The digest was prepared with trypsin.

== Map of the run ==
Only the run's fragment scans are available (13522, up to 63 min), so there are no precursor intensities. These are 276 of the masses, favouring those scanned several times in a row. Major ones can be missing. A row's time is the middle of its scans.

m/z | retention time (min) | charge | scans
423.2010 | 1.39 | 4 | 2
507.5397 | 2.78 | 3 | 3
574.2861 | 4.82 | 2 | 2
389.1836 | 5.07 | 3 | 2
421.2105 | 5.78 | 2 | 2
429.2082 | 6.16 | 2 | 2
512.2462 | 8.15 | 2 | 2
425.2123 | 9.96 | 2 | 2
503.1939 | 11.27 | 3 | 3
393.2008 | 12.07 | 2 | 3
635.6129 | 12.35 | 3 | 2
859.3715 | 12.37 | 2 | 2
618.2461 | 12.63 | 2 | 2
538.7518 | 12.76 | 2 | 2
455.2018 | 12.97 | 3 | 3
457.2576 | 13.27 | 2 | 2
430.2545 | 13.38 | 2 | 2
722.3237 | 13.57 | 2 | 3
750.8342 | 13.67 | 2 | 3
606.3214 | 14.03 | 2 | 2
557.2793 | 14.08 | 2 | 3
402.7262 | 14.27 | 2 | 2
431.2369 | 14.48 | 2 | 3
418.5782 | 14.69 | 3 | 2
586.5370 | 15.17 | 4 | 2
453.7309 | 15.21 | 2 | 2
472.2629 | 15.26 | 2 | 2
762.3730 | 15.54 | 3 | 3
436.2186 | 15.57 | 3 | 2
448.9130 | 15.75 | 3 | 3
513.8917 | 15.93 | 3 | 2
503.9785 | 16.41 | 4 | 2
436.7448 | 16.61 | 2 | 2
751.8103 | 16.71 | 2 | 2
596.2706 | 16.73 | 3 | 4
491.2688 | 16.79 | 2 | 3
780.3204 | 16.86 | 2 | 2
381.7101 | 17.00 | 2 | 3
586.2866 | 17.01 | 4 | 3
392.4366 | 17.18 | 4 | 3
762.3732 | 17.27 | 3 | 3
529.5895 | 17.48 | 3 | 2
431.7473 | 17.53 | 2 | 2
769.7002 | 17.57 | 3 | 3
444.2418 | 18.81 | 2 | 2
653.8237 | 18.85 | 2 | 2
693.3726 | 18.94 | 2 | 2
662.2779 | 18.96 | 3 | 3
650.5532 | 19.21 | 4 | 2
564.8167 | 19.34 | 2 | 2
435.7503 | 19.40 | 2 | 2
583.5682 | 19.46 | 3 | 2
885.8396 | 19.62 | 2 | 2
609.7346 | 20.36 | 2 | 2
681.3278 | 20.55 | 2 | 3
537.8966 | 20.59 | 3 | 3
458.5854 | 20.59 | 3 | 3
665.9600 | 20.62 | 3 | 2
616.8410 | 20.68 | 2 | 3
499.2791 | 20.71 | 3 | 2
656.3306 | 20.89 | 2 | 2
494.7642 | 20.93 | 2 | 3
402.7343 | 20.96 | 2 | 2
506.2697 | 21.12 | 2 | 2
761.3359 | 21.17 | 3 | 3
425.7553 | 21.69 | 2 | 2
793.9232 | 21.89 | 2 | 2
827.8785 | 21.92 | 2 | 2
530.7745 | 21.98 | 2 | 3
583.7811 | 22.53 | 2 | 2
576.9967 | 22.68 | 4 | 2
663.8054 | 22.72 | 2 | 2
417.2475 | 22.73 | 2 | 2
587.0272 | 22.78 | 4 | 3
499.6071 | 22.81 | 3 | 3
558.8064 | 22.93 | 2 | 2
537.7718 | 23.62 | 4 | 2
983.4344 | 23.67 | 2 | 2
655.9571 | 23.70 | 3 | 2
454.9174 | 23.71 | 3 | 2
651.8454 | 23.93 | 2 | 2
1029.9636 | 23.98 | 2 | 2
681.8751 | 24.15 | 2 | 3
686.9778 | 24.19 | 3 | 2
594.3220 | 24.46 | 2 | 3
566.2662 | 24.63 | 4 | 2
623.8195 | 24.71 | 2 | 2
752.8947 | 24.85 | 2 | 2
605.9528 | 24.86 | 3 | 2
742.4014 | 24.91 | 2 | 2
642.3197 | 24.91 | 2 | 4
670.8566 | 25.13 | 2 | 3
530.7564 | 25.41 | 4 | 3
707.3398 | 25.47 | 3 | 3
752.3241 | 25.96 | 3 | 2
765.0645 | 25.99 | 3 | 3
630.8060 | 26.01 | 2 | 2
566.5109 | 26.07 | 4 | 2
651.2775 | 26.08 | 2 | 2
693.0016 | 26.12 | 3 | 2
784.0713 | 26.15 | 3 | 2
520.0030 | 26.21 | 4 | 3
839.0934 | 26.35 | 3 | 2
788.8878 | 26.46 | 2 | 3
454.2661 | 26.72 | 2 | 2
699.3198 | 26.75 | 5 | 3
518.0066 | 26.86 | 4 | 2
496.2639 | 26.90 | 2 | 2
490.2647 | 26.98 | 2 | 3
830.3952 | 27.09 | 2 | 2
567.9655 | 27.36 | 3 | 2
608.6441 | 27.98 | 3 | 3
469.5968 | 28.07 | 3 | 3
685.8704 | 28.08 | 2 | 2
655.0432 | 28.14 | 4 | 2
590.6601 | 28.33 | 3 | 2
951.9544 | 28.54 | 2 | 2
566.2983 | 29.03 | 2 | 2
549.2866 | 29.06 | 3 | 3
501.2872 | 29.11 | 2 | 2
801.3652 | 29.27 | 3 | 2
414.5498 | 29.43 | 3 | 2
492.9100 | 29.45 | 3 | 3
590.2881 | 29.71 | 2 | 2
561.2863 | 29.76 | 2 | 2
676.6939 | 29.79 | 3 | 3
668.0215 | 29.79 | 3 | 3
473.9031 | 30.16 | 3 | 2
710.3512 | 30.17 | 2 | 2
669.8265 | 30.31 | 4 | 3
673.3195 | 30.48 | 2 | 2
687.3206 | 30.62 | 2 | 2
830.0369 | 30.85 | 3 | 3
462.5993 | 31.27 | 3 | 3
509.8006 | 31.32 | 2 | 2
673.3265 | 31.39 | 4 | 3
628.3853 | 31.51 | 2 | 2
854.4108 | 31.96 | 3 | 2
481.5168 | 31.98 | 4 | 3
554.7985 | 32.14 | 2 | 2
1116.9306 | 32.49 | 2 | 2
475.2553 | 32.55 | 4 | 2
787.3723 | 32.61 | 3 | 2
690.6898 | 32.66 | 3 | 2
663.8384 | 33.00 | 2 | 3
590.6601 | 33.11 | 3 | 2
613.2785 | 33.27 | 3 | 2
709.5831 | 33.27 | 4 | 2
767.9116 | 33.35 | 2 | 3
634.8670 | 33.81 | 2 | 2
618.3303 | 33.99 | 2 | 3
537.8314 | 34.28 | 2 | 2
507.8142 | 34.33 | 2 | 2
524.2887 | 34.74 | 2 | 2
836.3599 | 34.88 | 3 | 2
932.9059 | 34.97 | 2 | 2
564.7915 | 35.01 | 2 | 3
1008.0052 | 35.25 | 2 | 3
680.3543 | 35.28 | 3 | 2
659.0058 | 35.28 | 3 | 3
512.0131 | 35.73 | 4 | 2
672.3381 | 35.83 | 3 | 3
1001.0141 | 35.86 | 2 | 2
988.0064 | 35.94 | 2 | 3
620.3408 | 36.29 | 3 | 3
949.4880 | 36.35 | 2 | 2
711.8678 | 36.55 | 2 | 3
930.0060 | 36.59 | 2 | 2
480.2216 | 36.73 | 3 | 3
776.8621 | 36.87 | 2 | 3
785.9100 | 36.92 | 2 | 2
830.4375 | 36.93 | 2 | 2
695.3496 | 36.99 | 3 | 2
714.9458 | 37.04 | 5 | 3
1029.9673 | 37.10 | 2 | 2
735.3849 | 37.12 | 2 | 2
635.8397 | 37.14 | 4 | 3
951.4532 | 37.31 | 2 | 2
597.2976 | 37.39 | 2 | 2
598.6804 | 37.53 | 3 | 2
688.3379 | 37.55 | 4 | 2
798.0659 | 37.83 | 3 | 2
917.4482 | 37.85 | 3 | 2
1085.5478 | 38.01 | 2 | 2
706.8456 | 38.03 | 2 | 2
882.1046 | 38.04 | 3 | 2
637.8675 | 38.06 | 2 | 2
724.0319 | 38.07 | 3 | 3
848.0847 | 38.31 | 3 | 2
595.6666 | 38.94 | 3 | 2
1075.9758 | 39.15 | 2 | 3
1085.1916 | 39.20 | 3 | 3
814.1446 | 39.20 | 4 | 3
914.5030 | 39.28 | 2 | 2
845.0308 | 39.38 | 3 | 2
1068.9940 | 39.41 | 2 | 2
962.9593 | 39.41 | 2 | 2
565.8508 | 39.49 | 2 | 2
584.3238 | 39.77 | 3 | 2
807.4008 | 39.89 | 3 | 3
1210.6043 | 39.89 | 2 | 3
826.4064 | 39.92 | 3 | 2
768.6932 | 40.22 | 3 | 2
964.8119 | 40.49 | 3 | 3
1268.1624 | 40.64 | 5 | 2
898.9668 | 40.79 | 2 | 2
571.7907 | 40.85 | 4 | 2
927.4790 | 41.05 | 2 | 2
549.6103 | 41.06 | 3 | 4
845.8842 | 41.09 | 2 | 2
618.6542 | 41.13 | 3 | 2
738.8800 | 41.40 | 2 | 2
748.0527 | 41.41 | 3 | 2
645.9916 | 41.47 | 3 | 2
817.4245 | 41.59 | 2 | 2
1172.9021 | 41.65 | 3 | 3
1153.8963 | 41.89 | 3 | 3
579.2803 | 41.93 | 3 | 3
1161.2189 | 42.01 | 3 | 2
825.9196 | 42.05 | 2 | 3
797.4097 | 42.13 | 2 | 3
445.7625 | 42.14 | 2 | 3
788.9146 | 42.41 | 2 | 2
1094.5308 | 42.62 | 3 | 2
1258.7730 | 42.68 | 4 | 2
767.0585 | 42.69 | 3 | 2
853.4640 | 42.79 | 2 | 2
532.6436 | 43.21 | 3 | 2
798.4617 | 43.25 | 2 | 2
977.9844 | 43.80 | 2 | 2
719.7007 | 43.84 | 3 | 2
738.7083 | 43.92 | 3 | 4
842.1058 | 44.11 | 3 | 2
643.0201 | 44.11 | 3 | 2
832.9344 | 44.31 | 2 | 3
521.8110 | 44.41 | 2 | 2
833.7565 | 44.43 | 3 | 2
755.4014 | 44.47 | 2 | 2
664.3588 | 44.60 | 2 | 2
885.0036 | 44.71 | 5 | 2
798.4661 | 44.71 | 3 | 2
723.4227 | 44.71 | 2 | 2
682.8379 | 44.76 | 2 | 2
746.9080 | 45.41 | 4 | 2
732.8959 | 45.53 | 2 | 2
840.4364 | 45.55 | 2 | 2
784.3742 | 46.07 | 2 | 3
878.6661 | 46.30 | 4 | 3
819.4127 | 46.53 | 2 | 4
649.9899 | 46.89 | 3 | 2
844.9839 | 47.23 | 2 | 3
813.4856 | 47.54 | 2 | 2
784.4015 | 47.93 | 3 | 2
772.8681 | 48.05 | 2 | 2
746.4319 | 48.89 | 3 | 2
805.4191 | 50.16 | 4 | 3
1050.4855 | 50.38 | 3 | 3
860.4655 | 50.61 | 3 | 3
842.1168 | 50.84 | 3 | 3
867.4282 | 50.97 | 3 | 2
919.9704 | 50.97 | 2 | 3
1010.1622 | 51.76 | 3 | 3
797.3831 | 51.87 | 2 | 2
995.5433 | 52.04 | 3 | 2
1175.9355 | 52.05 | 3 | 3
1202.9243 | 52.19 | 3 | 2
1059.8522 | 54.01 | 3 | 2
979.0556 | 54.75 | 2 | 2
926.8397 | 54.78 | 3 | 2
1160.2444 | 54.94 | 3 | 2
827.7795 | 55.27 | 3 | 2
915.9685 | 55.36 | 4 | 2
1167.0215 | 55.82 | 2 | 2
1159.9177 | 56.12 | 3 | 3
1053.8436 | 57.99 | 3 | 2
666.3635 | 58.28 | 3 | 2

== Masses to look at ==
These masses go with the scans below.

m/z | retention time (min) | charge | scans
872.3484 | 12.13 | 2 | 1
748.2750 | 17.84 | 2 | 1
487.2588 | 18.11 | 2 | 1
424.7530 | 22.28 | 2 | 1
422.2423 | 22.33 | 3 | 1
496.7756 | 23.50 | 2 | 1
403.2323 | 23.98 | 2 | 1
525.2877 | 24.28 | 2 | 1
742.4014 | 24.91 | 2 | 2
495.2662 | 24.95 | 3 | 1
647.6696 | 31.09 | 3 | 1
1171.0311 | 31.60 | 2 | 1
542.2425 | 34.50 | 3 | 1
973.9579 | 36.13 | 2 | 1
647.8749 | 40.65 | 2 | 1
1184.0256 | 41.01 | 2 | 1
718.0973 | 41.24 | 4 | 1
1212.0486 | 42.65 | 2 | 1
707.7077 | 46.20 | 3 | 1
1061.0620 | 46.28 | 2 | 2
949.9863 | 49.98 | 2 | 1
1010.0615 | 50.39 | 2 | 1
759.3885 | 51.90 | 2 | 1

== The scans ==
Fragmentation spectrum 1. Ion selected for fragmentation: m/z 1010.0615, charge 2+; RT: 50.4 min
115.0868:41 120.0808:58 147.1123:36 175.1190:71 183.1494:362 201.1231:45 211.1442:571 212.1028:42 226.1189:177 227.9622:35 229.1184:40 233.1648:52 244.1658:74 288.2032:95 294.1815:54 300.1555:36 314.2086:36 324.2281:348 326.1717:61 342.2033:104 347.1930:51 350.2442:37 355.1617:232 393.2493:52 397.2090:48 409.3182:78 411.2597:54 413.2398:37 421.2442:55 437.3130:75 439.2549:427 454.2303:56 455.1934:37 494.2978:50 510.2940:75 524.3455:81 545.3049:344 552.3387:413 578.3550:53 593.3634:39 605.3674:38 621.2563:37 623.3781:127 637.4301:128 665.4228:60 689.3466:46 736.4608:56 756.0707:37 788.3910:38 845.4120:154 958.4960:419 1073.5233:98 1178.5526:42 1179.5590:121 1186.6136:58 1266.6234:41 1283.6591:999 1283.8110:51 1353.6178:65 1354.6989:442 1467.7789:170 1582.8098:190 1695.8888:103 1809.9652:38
Fragment assignments: [(175.1190, "y1"), (183.1494, "a2"), (201.1231, "internal LD-CO"), (211.1442, "b2"), (229.1184, "internal LD"), (288.2032, "y2"), (300.1555, "internal DIA"), (324.2281, "b3"), (326.1717, "internal PLD"), (342.2033, "internal ILD"), (397.2090, "internal DIAP"), (409.3182, "a4"), (413.2398, "internal LDIA"), (437.3130, "b4"), (439.2549, "internal PILD"), (524.3455, "a5"), (545.3049, "y4"), (552.3387, "b5"), (623.3781, "internal PILDIA"), (637.4301, "a6"), (665.4228, "b6"), (736.4608, "b7"), (788.3910, "y7"), (845.4120, "y8"), (958.4960, "y9"), (1073.5233, "y10"), (1186.6136, "y11"), (1266.6234, "y12-NH3"), (1283.6591, "y12"), (1354.6989, "y13"), (1467.7789, "y14"), (1582.8098, "y15"), (1695.8888, "y16")]
Putative IDs:
* LPILDIAPLDIGGADQEIR, probability 0.99

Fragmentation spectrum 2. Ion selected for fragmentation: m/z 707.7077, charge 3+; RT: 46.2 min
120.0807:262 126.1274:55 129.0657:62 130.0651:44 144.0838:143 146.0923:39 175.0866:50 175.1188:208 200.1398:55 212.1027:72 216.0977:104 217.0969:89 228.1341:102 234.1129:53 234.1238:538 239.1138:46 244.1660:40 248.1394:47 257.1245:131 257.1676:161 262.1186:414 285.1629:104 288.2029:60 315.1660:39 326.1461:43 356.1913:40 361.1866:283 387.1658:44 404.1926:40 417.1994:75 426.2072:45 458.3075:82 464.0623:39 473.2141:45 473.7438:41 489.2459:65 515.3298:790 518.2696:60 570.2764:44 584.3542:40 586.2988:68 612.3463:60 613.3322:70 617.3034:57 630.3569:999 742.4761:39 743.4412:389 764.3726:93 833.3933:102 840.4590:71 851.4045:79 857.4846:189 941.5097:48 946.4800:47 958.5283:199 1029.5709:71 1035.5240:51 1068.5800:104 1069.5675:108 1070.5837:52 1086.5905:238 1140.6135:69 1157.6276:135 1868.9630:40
Fragment assignments: [(120.0807, "F immonium"), (129.0657, "internal AG"), (175.1188, "y1"), (200.1398, "internal VQ-CO"), (216.0977, "internal TN"), (228.1341, "internal VQ"), (234.1238, "a2"), (257.1245, "internal QQ"), (262.1186, "b2"), (288.2029, "y2"), (356.1913, "internal VQQ"), (361.1866, "b3"), (404.1926, "internal QQF"), (458.3075, "y4"), (489.2459, "b4"), (515.3298, "y5"), (613.3322, "y6-NH3"), (617.3034, "b5"), (630.3569, "y6"), (743.4412, "y7"), (764.3726, "b6"), (833.3933, "b7-H2O"), (840.4590, "y8-NH3"), (851.4045, "b7"), (857.4846, "y8"), (941.5097, "y9-NH3"), (946.4800, "b8-H2O"), (958.5283, "y9"), (1029.5709, "y10"), (1035.5240, "b9"), (1068.5800, "y11-H2O"), (1069.5675, "y11-NH3"), (1086.5905, "y11"), (1157.6276, "y12")]
Putative IDs:
* NFVQQFSLAGATNLN[Deamidated]GGLLR, probability 0.99

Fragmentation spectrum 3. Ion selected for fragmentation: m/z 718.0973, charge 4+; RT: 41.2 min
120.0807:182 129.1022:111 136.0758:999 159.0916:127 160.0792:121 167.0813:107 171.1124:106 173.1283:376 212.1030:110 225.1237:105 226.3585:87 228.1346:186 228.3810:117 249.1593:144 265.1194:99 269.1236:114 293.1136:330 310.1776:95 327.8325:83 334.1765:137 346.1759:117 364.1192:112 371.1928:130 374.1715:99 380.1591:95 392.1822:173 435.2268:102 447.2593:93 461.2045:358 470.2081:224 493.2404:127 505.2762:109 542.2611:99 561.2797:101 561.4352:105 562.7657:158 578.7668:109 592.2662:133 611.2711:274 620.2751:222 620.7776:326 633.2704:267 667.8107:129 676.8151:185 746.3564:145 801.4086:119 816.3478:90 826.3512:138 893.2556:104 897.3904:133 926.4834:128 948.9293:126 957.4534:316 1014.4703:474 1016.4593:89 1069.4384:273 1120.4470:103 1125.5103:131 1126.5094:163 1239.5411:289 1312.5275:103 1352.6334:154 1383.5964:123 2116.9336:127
Fragment assignments: [(129.1022, "y1-H2O"), (136.0758, "Y immonium"), (171.1124, "internal LG"), (173.1283, "a2"), (212.1030, "internal PN"), (228.1346, "internal VQ"), (269.1236, "internal GPN"), (310.1776, "y2"), (334.1765, "internal GLY"), (447.2593, "internal LGLY"), (470.2081, "y3"), (561.2797, "b6-H2O"), (611.2711, "b13-H2O++"), (620.2751, "b13++"), (620.7776, "b13++ 13C"), (633.2704, "y4"), (667.8107, "b14-H2O++"), (676.8151, "b14++"), (746.3564, "y5"), (826.3512, "b8"), (897.3904, "b9"), (957.4534, "y7"), (1014.4703, "y8"), (1069.4384, "b11"), (1125.5103, "y9-NH3"), (1126.5094, "y9-NH3 13C"), (1239.5411, "b13"), (1352.6334, "b14")]
Putative IDs:
* SLGPHSC[Carbamidomethyl]SAN[Deamidated]GLGLYLVQGPNLYC[Carbamidomethyl]YK, probability 0.85
* another sequence or form, probability 0.15

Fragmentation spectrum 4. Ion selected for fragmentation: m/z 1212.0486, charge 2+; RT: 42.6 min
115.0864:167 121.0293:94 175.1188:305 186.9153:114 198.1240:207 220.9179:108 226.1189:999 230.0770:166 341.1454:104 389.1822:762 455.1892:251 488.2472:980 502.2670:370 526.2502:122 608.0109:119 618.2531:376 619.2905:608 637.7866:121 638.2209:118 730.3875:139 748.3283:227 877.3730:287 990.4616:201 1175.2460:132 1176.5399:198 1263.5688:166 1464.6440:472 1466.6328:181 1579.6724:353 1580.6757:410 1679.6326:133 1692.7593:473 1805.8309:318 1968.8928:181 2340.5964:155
Fragment assignments: [(175.1188, "y1"), (198.1240, "internal PQ-CO"), (226.1189, "internal PQ"), (230.0770, "b2"), (341.1454, "internal DPQ"), (389.1822, "internal PQY"), (455.1892, "b4"), (488.2472, "y4"), (502.2670, "internal PQYL"), (618.2531, "b5"), (619.2905, "y5"), (748.3283, "y6"), (877.3730, "y7"), (990.4616, "y8"), (1176.5399, "y9"), (1263.5688, "y10"), (1464.6440, "y12"), (1579.6724, "y13"), (1580.6757, "y13 13C"), (1692.7593, "y14"), (1805.8309, "y15"), (1968.8928, "y16")]
Putative IDs:
* [Carbamidomethyl]-GDPQYLLDSNSWIEEMPSER, probability 0.50
* GD[Carbamidomethyl]PQYLLDSNSWIEEMPSER, probability 0.25
* another sequence or form, probability 0.25
The peaks do not settle the modification site.

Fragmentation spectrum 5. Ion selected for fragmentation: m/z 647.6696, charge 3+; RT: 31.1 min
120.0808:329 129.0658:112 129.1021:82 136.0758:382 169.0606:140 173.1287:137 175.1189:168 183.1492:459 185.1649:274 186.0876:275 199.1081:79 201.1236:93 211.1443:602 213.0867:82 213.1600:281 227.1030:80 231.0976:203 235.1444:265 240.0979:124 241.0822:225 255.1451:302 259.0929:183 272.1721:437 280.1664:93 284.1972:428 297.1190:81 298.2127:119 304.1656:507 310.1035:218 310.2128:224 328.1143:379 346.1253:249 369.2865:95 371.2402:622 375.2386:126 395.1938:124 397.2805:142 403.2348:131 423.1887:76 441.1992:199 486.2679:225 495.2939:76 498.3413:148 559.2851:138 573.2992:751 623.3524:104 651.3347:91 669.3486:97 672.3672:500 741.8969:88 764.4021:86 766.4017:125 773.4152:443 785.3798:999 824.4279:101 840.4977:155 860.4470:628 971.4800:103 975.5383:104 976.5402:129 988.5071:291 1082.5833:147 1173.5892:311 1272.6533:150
Fragment assignments: [(173.1287, "internal SL-CO"), (175.1189, "y1"), (183.1492, "internal LP-CO"), (185.1649, "internal LV-CO"), (186.0876, "internal GQ"), (201.1236, "internal SL"), (211.1443, "internal LP"), (213.1600, "internal LV"), (231.0976, "a2"), (241.0822, "b2-H2O"), (255.1451, "y2-NH3"), (259.0929, "b2"), (272.1721, "y2"), (310.2128, "internal PLV"), (328.1143, "b3-H2O"), (346.1253, "b3"), (371.2402, "y3"), (441.1992, "b4-H2O"), (486.2679, "y4"), (495.2939, "internal PLVGQ"), (573.2992, "y5"), (623.3524, "internal PLVGQQ"), (651.3347, "b6-H2O"), (669.3486, "b6"), (672.3672, "y6"), (741.8969, "y14++"), (773.4152, "y7"), (860.4470, "y8"), (971.4800, "y9-NH3"), (988.5071, "y9"), (1173.5892, "y11"), (1272.6533, "y12")]
Putative IDs:
* EESLPLVGQQSTVSDVPR, probability 0.99

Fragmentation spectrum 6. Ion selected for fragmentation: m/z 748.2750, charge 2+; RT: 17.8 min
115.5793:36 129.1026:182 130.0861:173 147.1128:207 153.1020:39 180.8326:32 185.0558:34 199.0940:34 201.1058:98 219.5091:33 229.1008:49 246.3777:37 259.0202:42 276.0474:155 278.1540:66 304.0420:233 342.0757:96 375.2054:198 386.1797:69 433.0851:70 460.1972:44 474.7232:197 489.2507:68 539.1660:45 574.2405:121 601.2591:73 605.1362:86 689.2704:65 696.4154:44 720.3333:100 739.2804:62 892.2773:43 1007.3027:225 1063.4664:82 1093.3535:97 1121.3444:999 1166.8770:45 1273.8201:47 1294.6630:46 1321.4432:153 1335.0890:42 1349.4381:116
Fragment assignments: [(129.1026, "y1-H2O"), (130.0861, "y1-NH3"), (147.1128, "y1"), (201.1058, "internal PM-CO"), (229.1008, "internal PM"), (276.0474, "a2"), (278.1540, "y2"), (304.0420, "b2"), (375.2054, "y3"), (386.1797, "internal RDN"), (433.0851, "b3"), (460.1972, "internal DGMR"), (474.7232, "y8++"), (489.2507, "y4"), (605.1362, "b5"), (892.2773, "b7"), (1007.3027, "b8"), (1063.4664, "y9"), (1093.3535, "a9"), (1121.3444, "b9"), (1321.4432, "a11"), (1349.4381, "b11")]
Putative IDs:
* C[Pyro-carbamidomethyl]C[Carbamidomethyl]EDGMRDNPMK, probability 0.90

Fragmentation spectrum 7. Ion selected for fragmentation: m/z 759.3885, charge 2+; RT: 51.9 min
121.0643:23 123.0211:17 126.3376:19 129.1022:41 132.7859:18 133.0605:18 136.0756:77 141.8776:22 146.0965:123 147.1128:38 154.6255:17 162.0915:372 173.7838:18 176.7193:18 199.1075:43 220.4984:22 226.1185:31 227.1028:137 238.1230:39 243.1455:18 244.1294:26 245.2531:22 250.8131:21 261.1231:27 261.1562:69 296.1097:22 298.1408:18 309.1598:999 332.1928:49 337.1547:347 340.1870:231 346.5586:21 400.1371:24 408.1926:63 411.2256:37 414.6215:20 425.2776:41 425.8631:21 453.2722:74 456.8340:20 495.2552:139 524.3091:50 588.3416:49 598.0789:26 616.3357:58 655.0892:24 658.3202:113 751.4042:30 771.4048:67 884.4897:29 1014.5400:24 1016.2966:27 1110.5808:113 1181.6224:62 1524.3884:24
Fragment assignments: nothing assigned
Putative IDs: no peptide assigned

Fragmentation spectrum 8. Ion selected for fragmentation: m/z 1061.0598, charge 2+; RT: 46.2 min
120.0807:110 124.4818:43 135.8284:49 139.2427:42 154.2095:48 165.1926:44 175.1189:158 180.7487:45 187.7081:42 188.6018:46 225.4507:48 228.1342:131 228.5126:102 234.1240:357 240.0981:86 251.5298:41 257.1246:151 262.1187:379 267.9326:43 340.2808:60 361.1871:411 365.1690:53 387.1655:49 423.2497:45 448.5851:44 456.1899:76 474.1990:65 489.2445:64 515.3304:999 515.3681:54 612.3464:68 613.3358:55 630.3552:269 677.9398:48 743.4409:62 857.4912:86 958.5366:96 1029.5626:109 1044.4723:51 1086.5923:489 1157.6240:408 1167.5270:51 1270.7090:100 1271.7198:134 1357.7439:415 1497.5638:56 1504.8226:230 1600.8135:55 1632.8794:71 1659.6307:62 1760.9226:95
Same neutral mass as scan 2, at another charge and at about the same time. The peaks in common include that scan's y5, y6, y7, y8, y9, y10, y11 and y12.
Fragment assignments: [(120.0807, "F immonium"), (175.1189, "y1"), (228.1342, "internal VQ"), (234.1240, "a2"), (257.1246, "internal QQ"), (262.1187, "b2"), (361.1871, "b3"), (489.2445, "b4"), (515.3304, "y5"), (613.3358, "y6-NH3"), (630.3552, "y6"), (743.4409, "y7"), (857.4912, "y8"), (958.5366, "y9"), (1029.5626, "y10"), (1086.5923, "y11"), (1157.6240, "y12"), (1270.7090, "y13"), (1271.7198, "y13 13C"), (1357.7439, "y14"), (1504.8226, "y15"), (1632.8794, "y16"), (1760.9226, "y17")]
Putative IDs:
* NFVQQFSLAGATNLN[Deamidated]GGLLR, probability 0.99

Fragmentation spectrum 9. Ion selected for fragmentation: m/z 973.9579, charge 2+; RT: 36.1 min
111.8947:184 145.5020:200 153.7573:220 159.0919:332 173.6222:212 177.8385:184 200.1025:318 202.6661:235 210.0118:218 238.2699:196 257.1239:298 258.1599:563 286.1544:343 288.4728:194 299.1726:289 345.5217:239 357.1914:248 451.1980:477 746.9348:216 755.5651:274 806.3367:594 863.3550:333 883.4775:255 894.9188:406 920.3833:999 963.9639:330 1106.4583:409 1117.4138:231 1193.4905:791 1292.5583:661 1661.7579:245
Fragment assignments: [(159.0919, "W immonium"), (200.1025, "internal AQ"), (257.1239, "internal AQG"), (258.1599, "a2"), (286.1544, "b2"), (299.1726, "internal VAQ"), (357.1914, "b3"), (451.1980, "y4"), (806.3367, "y7"), (863.3550, "y8"), (920.3833, "y9"), (1106.4583, "y10"), (1193.4905, "y11"), (1292.5583, "y12"), (1661.7579, "y16")]
Putative IDs:
* WVAQGLVSWGGPEEC[Carbamidomethyl]GSK, probability 0.99

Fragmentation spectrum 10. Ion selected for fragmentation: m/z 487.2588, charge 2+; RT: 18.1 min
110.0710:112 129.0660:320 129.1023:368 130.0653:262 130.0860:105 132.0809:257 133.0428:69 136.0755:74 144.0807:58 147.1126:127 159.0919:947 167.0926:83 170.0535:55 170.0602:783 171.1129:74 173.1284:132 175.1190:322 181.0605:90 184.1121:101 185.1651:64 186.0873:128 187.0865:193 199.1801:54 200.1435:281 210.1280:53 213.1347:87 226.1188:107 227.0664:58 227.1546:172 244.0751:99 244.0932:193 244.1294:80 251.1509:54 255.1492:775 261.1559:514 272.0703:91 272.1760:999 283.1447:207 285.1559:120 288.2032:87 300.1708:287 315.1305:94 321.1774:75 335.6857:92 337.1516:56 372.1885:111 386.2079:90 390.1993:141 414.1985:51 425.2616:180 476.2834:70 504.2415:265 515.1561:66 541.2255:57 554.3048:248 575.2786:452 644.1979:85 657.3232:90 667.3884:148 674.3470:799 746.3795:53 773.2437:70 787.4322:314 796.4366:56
Fragment assignments: [(129.1023, "y1-H2O"), (130.0860, "y1-NH3"), (147.1126, "y1"), (159.0919, "W immonium"), (171.1129, "internal VA"), (186.0873, "internal AN"), (244.0932, "internal NE"), (244.1294, "y2-NH3"), (261.1559, "y2"), (272.1760, "a2"), (285.1559, "internal VAN"), (300.1708, "b2"), (315.1305, "internal ANE"), (372.1885, "y3-H2O"), (390.1993, "y3"), (414.1985, "internal VANE"), (504.2415, "y4"), (575.2786, "y5"), (657.3232, "y6-NH3"), (674.3470, "y6"), (787.4322, "y7")]
Putative IDs:
* WLVANENK, probability 0.99
Likely also present: QC[Carbamidomethyl]EDEELEHLR (3+, m/z 486.55): y1 175.1190, y2 288.2032, y3 425.2616, y4 554.3048, y5 667.3884, y6 796.4366

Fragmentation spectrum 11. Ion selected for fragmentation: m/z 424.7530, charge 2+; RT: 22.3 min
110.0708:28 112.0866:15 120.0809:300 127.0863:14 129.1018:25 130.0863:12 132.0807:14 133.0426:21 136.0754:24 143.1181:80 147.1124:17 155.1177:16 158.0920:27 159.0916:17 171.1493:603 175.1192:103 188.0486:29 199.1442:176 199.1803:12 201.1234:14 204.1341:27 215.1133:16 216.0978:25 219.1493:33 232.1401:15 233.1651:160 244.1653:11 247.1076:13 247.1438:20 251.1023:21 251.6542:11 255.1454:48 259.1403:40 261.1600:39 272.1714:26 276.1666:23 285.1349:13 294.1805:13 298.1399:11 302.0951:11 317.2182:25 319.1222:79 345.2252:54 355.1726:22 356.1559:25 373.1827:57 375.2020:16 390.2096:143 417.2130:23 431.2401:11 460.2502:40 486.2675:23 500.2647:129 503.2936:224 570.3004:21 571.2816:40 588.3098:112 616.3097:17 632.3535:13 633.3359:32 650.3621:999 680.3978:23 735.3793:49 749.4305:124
Fragment assignments: [(112.0866, "R-NH3 immonium"), (120.0809, "F immonium"), (158.0920, "y1-NH3"), (171.1493, "a2"), (175.1192, "y1"), (199.1442, "b2"), (216.0978, "internal NT"), (219.1493, "internal VF-CO"), (233.1651, "internal FL-CO"), (247.1438, "internal VF"), (259.1403, "y2-NH3"), (261.1600, "internal FL"), (276.1666, "y2"), (373.1827, "y3-NH3"), (375.2020, "internal FLN"), (390.2096, "y3"), (486.2675, "y4-NH3"), (503.2936, "y4"), (632.3535, "y5-H2O"), (633.3359, "y5-NH3"), (650.3621, "y5"), (749.4305, "y6")]
Putative IDs:
* VVFLNTR, probability 0.99

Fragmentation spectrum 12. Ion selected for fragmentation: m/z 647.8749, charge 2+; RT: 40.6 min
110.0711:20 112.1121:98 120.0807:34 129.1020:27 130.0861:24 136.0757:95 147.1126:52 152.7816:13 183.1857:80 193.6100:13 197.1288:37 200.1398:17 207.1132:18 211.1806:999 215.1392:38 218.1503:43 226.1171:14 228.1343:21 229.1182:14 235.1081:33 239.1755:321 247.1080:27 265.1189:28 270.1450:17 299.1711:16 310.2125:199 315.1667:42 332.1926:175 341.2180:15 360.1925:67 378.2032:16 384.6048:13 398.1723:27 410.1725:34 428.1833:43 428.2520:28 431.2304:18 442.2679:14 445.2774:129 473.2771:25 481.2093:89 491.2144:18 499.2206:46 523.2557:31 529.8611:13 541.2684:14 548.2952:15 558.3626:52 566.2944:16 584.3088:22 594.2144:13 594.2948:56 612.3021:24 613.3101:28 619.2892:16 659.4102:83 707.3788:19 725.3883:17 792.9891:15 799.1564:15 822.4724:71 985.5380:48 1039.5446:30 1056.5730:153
Fragment assignments: [(112.1121, "a1"), (129.1020, "y1-H2O"), (130.0861, "y1-NH3"), (136.0757, "Y immonium"), (147.1126, "y1"), (197.1288, "internal TL-H2O"), (200.1398, "y2-H2O"), (207.1132, "internal AY-CO"), (211.1806, "a2"), (215.1392, "internal TL"), (218.1503, "y2"), (228.1343, "internal IN"), (235.1081, "internal AY"), (239.1755, "b2"), (247.1080, "internal YT-H2O"), (265.1189, "internal YT"), (299.1711, "internal INA"), (310.2125, "b3"), (315.1667, "y3-NH3"), (332.1926, "y3"), (341.2180, "internal LIN"), (360.1925, "internal YTL-H2O"), (378.2032, "internal YTL"), (398.1723, "internal AYY"), (410.1725, "internal YYT-H2O"), (428.1833, "internal YYT"), (428.2520, "y4-NH3"), (442.2679, "internal TLIN"), (445.2774, "y4"), (473.2771, "b4"), (499.2206, "internal AYYT"), (541.2684, "internal YYTL"), (558.3626, "y5"), (659.4102, "y6"), (822.4724, "y7"), (985.5380, "y8"), (1039.5446, "y9-NH3"), (1056.5730, "y9")]
Putative IDs:
* [Delta:H(2)C(2)]-LVAYYTLINAK, probability 0.85
* another sequence or form, probability 0.15

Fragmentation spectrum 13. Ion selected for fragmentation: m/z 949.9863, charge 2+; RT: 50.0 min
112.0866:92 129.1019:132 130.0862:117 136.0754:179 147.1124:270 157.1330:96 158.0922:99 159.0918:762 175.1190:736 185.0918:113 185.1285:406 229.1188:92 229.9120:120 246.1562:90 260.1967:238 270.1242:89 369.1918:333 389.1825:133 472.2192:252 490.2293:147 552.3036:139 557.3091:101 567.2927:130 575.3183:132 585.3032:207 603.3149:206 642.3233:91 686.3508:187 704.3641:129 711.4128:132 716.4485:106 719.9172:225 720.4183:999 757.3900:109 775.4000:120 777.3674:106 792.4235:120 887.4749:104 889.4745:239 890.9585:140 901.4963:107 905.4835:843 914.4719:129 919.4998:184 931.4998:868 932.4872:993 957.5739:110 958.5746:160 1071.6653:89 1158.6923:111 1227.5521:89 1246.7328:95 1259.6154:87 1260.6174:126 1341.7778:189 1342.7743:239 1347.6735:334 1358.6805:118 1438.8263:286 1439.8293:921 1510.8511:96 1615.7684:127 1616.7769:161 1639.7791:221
Fragment assignments: [(129.1019, "y1-H2O"), (130.0862, "y1-NH3"), (136.0754, "Y immonium"), (147.1124, "y1"), (157.1330, "a2"), (185.1285, "b2"), (260.1967, "y2"), (552.3036, "y4"), (777.3674, "b7"), (914.4719, "y15++"), (1259.6154, "y10"), (1260.6174, "y10 13C"), (1347.6735, "b12"), (1358.6805, "y11"), (1615.7684, "y13"), (1616.7769, "y13 13C"), (1639.7791, "b14")]
Putative IDs:
* ALVEQVDQLLTDYEIK + a sodium ion in place of a proton (+21.982 Da) (site open), probability 0.90

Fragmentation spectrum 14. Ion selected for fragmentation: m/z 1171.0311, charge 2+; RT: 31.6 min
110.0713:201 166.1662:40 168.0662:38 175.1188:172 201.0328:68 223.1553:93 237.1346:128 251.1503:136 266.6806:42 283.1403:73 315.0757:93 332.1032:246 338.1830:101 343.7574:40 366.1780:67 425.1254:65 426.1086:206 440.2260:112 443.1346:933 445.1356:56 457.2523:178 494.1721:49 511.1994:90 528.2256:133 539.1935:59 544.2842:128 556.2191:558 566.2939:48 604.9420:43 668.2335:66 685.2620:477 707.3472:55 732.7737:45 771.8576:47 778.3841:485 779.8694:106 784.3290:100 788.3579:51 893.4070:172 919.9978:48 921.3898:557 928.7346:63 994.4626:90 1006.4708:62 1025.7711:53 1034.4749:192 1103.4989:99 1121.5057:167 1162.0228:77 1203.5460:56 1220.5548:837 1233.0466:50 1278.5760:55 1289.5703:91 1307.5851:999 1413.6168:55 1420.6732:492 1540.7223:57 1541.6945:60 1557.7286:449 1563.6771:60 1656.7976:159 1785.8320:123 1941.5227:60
Fragment assignments: [(110.0713, "H immonium"), (175.1188, "y1"), (201.0328, "b2"), (223.1553, "internal HL-CO"), (237.1346, "internal VH"), (251.1503, "internal HL"), (283.1403, "internal PGQ"), (315.0757, "b3"), (338.1830, "internal HLS"), (366.1780, "internal EVH"), (425.1254, "b4-H2O"), (426.1086, "b4-NH3"), (440.2260, "y4-NH3"), (443.1346, "b4"), (457.2523, "y4"), (528.2256, "a5"), (539.1935, "b5-NH3"), (544.2842, "y5"), (556.2191, "b5"), (668.2335, "b6-NH3"), (685.2620, "b6"), (707.3472, "y6"), (778.3841, "y7"), (784.3290, "b7"), (893.4070, "y8"), (921.3898, "b8"), (994.4626, "y9"), (1034.4749, "b9"), (1103.4989, "b10-H2O"), (1121.5057, "b10"), (1162.0228, "prec-H2O++"), (1220.5548, "y11"), (1289.5703, "y12-H2O"), (1307.5851, "y12"), (1420.6732, "y13"), (1557.7286, "y14"), (1563.6771, "b14"), (1656.7976, "y15"), (1785.8320, "y16")]
Putative IDs:
* C[Pyro-carbamidomethyl]GNQLEVHLSPETDAYSPGQR, probability 0.75
* another sequence or form, probability 0.25

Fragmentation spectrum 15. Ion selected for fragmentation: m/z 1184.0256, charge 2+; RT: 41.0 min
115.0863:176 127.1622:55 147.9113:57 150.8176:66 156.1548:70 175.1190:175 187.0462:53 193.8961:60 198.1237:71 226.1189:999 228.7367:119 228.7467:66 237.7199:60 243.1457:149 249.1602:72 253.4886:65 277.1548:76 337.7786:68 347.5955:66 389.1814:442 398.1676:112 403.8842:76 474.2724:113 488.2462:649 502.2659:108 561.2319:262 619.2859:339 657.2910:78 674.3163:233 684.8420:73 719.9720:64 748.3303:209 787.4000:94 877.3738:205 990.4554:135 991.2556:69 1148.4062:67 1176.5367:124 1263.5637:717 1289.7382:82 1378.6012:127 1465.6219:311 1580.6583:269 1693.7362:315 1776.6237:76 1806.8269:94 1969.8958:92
Fragment assignments: [(175.1190, "y1"), (198.1237, "internal PQ-CO"), (226.1189, "internal PQ"), (249.1602, "internal YL-CO"), (277.1548, "internal YL"), (389.1814, "internal PQY"), (398.1676, "b4"), (488.2462, "y4"), (502.2659, "internal PQYL"), (561.2319, "b5"), (619.2859, "y5"), (657.2910, "b6-NH3"), (674.3163, "b6"), (748.3303, "y6"), (787.4000, "b7"), (877.3738, "y7"), (990.4554, "y8"), (1176.5367, "y9"), (1263.5637, "y10"), (1378.6012, "y11"), (1465.6219, "y12"), (1580.6583, "y13"), (1693.7362, "y14"), (1806.8269, "y15"), (1969.8958, "y16")]
Putative IDs:
* GDPQYLLDSN[Deamidated]SWIEEMPSER, probability 0.99

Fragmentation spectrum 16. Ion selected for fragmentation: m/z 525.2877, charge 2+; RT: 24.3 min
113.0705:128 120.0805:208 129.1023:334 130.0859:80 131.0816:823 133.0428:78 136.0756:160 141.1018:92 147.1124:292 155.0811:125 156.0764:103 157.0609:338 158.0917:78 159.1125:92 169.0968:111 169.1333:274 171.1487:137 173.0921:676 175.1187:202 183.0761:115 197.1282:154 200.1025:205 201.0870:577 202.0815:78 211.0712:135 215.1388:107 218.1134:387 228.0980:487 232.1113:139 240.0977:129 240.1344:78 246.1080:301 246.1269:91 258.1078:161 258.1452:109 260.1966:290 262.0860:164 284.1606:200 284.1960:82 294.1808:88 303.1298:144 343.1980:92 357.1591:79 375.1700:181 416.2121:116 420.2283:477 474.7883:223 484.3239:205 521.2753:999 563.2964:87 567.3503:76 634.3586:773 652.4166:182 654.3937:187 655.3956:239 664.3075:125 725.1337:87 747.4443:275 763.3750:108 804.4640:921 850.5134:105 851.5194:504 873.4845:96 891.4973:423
Fragment assignments: [(129.1023, "y1-H2O"), (130.0859, "y1-NH3"), (131.0816, "a1"), (133.0428, "C(cam) immonium"), (147.1124, "y1"), (197.1282, "internal IT-H2O"), (215.1388, "internal IT"), (218.1134, "a2"), (228.0980, "b2-H2O"), (240.1344, "internal SGL-H2O"), (246.1080, "b2"), (258.1452, "internal SGL"), (260.1966, "y2"), (262.0860, "internal TC[Carbamidomethyl]"), (284.1960, "internal GLI"), (303.1298, "b3"), (357.1591, "internal ITC[Carbamidomethyl]-H2O"), (375.1700, "internal ITC[Carbamidomethyl]"), (416.2121, "b4"), (420.2283, "y3"), (521.2753, "y4"), (634.3586, "y5"), (747.4443, "y6"), (804.4640, "y7"), (873.4845, "y8-H2O"), (891.4973, "y8")]
Putative IDs:
* [Carbamidomethyl]-TSGLITC[Carbamidomethyl]LK, probability 0.85
* another sequence or form, probability 0.15

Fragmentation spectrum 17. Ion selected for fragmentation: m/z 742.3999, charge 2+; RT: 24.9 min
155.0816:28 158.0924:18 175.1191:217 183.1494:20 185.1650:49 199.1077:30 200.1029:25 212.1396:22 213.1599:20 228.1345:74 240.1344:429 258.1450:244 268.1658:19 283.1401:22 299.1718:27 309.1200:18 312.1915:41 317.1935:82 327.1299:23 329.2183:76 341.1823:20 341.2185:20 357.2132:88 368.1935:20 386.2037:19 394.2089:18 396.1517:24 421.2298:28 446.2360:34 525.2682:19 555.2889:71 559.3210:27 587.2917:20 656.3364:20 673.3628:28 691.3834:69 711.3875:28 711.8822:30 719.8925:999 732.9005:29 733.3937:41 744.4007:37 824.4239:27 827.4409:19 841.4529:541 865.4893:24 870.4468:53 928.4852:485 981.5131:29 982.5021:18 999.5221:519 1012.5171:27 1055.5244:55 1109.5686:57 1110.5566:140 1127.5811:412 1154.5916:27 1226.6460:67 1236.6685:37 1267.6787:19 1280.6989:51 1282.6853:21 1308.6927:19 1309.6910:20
Fragment assignments: [(158.0924, "y1-NH3"), (175.1191, "y1"), (185.1650, "internal LV-CO"), (200.1029, "internal QA"), (213.1599, "internal LV"), (228.1345, "internal VQ"), (240.1344, "b3-H2O"), (258.1450, "b3"), (283.1401, "internal PAN"), (299.1718, "internal VQA"), (317.1935, "y3"), (329.2183, "a4"), (341.2185, "internal LVQ"), (357.2132, "b4"), (386.2037, "internal VQAS"), (421.2298, "y8++"), (446.2360, "y4"), (525.2682, "internal PANLE"), (555.2889, "y11-H2O++"), (559.3210, "y5"), (656.3364, "y6-NH3"), (673.3628, "y6"), (733.3937, "prec-H2O++"), (744.4007, "y7"), (824.4239, "y8-NH3"), (841.4529, "y8"), (928.4852, "y9"), (981.5131, "y10-H2O"), (982.5021, "y10-NH3"), (999.5221, "y10"), (1109.5686, "y11-H2O"), (1110.5566, "y11-NH3"), (1127.5811, "y11"), (1226.6460, "y12")]
Putative IDs:
* GSLVQASPANLEAAR, probability 0.99

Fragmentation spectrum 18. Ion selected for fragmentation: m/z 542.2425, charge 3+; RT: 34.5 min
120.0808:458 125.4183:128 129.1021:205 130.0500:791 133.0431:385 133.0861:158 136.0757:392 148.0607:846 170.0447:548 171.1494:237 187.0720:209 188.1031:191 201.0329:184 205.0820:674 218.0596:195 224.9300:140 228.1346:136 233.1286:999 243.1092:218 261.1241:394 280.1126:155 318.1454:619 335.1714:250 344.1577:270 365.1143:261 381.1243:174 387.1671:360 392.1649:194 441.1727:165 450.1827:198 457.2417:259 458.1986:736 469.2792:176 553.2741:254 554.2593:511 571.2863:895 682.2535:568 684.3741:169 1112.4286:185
Fragment assignments: [(130.0500, "y1-H2O"), (133.0431, "C(cam) immonium"), (136.0757, "Y immonium"), (148.0607, "y1"), (187.0720, "y2-H2O"), (188.1031, "a2"), (205.0820, "y2"), (218.0596, "internal GC[Carbamidomethyl]"), (228.1346, "internal NL"), (233.1286, "internal PY-CO"), (243.1092, "internal QN"), (261.1241, "internal PY"), (318.1454, "internal PYG"), (344.1577, "b3"), (365.1143, "y3"), (381.1243, "internal YGC[Carbamidomethyl]"), (392.1649, "internal MPY"), (441.1727, "b4-NH3"), (457.2417, "internal TQNL"), (458.1986, "b4"), (469.2792, "internal QNLL"), (553.2741, "b5-H2O"), (554.2593, "b5-NH3"), (571.2863, "b5"), (682.2535, "y6"), (684.3741, "b6")]
Putative IDs:
* NTQNLLQMPYGC[Carbamidomethyl]GE, probability 0.99

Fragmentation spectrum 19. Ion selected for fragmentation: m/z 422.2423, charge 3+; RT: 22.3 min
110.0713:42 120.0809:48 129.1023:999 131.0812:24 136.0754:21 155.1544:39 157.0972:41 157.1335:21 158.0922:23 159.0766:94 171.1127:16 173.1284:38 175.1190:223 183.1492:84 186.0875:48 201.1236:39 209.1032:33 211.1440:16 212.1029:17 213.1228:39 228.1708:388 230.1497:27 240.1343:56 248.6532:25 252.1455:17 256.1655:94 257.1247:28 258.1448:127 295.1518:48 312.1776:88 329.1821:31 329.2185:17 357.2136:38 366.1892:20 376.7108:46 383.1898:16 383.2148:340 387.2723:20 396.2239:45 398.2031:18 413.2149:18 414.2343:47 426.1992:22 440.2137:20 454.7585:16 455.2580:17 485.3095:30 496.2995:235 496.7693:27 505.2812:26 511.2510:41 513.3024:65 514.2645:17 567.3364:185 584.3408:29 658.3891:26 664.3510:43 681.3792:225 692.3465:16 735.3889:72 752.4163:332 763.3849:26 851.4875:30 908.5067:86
Fragment assignments: [(129.1023, "y1-H2O"), (136.0754, "Y immonium"), (211.1440, "b2-NH3"), (228.1708, "b2"), (329.2185, "a3"), (357.2136, "b3"), (376.7108, "y6++"), (396.2239, "b4-H2O"), (414.2343, "b4"), (454.7585, "y8++"), (455.2580, "y8++ 13C"), (513.3024, "b5"), (735.3889, "y6-NH3"), (752.4163, "y6"), (851.4875, "y7"), (908.5067, "y8")]
Putative IDs:
* KVEGVYTNARK, probability 0.80
* another sequence or form, probability 0.20

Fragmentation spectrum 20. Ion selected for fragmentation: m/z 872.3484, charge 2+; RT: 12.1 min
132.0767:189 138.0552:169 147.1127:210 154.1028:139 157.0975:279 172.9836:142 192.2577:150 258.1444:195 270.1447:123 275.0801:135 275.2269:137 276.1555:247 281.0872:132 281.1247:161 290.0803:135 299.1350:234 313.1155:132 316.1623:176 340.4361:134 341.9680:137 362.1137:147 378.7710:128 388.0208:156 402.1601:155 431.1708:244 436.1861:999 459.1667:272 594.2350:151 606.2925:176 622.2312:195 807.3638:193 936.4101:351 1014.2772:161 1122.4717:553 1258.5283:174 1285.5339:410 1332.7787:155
Fragment assignments: [(147.1127, "y1"), (157.0975, "a2"), (258.1444, "y2-H2O"), (275.0801, "internal NC[Carbamidomethyl]"), (276.1555, "y2"), (281.1247, "b3-H2O"), (290.0803, "internal C[Carbamidomethyl]E"), (299.1350, "b3"), (362.1137, "internal SNC[Carbamidomethyl]"), (402.1601, "internal ESNA"), (431.1708, "a4"), (436.1861, "y3"), (459.1667, "b4"), (594.2350, "a5"), (606.2925, "y5"), (622.2312, "b5"), (807.3638, "y7"), (936.4101, "y8"), (1122.4717, "y10"), (1285.5339, "y11")]
Putative IDs:
* PSNC[Carbamidomethyl]YGEESNAVC[Carbamidomethyl]EK, probability 0.99

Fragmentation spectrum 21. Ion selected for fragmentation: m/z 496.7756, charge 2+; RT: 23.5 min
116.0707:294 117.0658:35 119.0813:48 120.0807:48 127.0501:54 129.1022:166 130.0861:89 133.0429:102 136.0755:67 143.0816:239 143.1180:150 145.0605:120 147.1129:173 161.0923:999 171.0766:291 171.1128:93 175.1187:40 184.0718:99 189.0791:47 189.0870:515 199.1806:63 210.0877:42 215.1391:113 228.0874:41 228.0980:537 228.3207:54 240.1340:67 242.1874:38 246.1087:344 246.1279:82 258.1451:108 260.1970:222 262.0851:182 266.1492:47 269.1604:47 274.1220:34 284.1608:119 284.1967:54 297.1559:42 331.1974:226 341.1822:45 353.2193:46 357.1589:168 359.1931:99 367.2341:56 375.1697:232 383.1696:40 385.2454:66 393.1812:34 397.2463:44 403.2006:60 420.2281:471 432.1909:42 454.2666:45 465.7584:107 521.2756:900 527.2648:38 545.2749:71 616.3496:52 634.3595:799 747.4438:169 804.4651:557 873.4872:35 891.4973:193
Compared with scan 16, this peptide measures about 57.02 Da lighter. Recurring here: that scan's y1, y2, y3, y4, y5, y6, y7 and y8. Moved by the same mass: scan 16's b2 to 189.0870, b3 to 246.1087, b4 to 359.1931.
Fragment assignments: [(117.0658, "internal SG-CO"), (127.0501, "internal SG-H2O"), (129.1022, "y1-H2O"), (130.0861, "y1-NH3"), (133.0429, "C(cam) immonium"), (143.1180, "internal GL-CO"), (145.0605, "internal SG"), (147.1129, "y1"), (161.0923, "a2"), (171.0766, "b2-H2O"), (171.1128, "internal GL"), (189.0870, "b2"), (215.1391, "internal IT"), (228.0980, "b3-H2O"), (240.1340, "internal SGL-H2O"), (242.1874, "y2-H2O"), (246.1087, "b3"), (246.1279, "internal C[Carbamidomethyl]L-CO"), (258.1451, "internal SGL"), (260.1970, "y2"), (262.0851, "internal TC[Carbamidomethyl]"), (274.1220, "internal C[Carbamidomethyl]L"), (284.1967, "internal GLI"), (331.1974, "a4"), (341.1822, "b4-H2O"), (357.1589, "internal ITC[Carbamidomethyl]-H2O"), (359.1931, "b4"), (375.1697, "internal ITC[Carbamidomethyl]"), (385.2454, "internal GLIT"), (403.2006, "y3-NH3"), (420.2281, "y3"), (454.2666, "b5-H2O"), (521.2756, "y4"), (616.3496, "y5-H2O"), (634.3595, "y5"), (747.4438, "y6"), (804.4651, "y7"), (873.4872, "y8-H2O"), (891.4973, "y8")]
Putative IDs:
* TSGLITC[Carbamidomethyl]LK, probability 0.99

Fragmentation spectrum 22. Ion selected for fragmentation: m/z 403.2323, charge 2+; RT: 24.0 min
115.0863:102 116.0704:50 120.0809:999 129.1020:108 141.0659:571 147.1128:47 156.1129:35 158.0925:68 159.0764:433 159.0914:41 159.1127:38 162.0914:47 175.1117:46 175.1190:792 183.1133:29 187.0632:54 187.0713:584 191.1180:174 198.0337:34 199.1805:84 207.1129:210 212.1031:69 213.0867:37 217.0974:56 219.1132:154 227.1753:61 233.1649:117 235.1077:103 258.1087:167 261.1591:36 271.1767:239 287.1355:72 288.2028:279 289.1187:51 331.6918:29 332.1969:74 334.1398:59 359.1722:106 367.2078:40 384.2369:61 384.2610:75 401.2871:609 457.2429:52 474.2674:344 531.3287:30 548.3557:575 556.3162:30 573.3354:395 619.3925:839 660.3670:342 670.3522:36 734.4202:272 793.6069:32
Fragment assignments: [(120.0809, "F immonium"), (158.0925, "y1-NH3"), (159.0764, "a2"), (175.1190, "y1"), (187.0713, "b2"), (191.1180, "internal AF-CO"), (199.1805, "internal II-CO"), (219.1132, "internal AF"), (227.1753, "internal II"), (233.1649, "internal FI-CO"), (258.1087, "b3"), (261.1591, "internal FI"), (271.1767, "y2-NH3"), (288.2028, "y2"), (332.1969, "internal AFI"), (334.1398, "internal DAF"), (384.2610, "y3-NH3"), (401.2871, "y3"), (531.3287, "y4-NH3"), (548.3557, "y4"), (619.3925, "y5"), (734.4202, "y6")]
Putative IDs:
* ADAFIIR, probability 0.99

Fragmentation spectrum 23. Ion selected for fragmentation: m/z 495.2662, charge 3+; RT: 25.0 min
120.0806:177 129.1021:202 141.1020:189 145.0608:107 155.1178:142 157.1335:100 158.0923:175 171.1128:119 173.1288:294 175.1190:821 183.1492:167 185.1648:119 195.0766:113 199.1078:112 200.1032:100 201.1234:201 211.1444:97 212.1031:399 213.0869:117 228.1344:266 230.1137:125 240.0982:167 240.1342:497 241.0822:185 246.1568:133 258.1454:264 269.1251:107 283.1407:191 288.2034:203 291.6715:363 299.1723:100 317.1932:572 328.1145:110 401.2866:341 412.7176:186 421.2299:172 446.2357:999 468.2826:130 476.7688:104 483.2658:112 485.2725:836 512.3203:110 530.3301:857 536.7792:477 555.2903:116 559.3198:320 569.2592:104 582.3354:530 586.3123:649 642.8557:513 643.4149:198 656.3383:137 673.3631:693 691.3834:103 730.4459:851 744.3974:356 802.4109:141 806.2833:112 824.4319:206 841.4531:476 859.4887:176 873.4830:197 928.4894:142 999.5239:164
The same neutral mass as scan 17, in a different charge state and at about the same time. The peaks in common include that scan's y4, y5, y6, y7, y8, y8++, y9 and y10.
Fragment assignments: [(145.0608, "b2"), (158.0923, "y1-NH3"), (173.1288, "internal SL-CO"), (175.1190, "y1"), (200.1032, "internal QA"), (201.1234, "internal SL"), (228.1344, "internal VQ"), (240.1342, "b3-H2O"), (246.1568, "y2"), (258.1454, "b3"), (283.1407, "internal PAN"), (299.1723, "internal VQA"), (317.1932, "y3"), (412.7176, "y8-NH3++"), (421.2299, "y8++"), (446.2357, "y4"), (485.2725, "b5"), (555.2903, "y11-H2O++"), (559.3198, "y5"), (656.3383, "y6-NH3"), (673.3631, "y6"), (744.3974, "y7"), (824.4319, "y8-NH3"), (841.4531, "y8"), (928.4894, "y9"), (999.5239, "y10")]
Putative IDs:
* GSLVQASPANLEAAR, probability 0.99
Likely also present: QESLELIR (2+, m/z 494.28): y2 288.2034, y3 401.2866, y4 530.3301, y5 643.4149, y6 730.4459, y7 859.4887

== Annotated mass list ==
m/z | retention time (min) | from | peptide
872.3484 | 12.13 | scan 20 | PSNC[Carbamidomethyl]YGEESNAVC[Carbamidomethyl]EK
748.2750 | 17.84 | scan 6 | C[Pyro-carbamidomethyl]C[Carbamidomethyl]EDGMRDNPMK
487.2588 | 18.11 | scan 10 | WLVANENK
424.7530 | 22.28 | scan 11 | VVFLNTR
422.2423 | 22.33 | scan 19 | KVEGVYTNARK (uncertain)
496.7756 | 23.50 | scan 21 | TSGLITC[Carbamidomethyl]LK
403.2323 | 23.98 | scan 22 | ADAFIIR
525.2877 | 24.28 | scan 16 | [Carbamidomethyl]-TSGLITC[Carbamidomethyl]LK
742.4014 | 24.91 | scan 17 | GSLVQASPANLEAAR
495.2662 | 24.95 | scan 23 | GSLVQASPANLEAAR
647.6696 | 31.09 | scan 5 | EESLPLVGQQSTVSDVPR
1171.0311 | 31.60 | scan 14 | C[Pyro-carbamidomethyl]GNQLEVHLSPETDAYSPGQR (uncertain)
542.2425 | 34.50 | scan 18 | NTQNLLQMPYGC[Carbamidomethyl]GE
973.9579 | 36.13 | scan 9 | WVAQGLVSWGGPEEC[Carbamidomethyl]GSK
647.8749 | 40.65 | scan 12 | [Delta:H(2)C(2)]-LVAYYTLINAK
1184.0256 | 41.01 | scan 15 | GDPQYLLDSN[Deamidated]SWIEEMPSER
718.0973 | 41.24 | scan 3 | SLGPHSC[Carbamidomethyl]SAN[Deamidated]GLGLYLVQGPNLYC[Carbamidomethyl]YK
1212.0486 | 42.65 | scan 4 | [Carbamidomethyl]-GDPQYLLDSNSWIEEMPSER (only a guess)
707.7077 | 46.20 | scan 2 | NFVQQFSLAGATNLN[Deamidated]GGLLR
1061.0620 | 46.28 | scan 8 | NFVQQFSLAGATNLN[Deamidated]GGLLR
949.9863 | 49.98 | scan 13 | ALVEQVDQLLTDYEIK with a sodium ion in place of a proton (+21.982 Da) (unlocalised)
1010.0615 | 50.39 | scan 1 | LPILDIAPLDIGGADQEIR
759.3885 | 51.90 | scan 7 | not assigned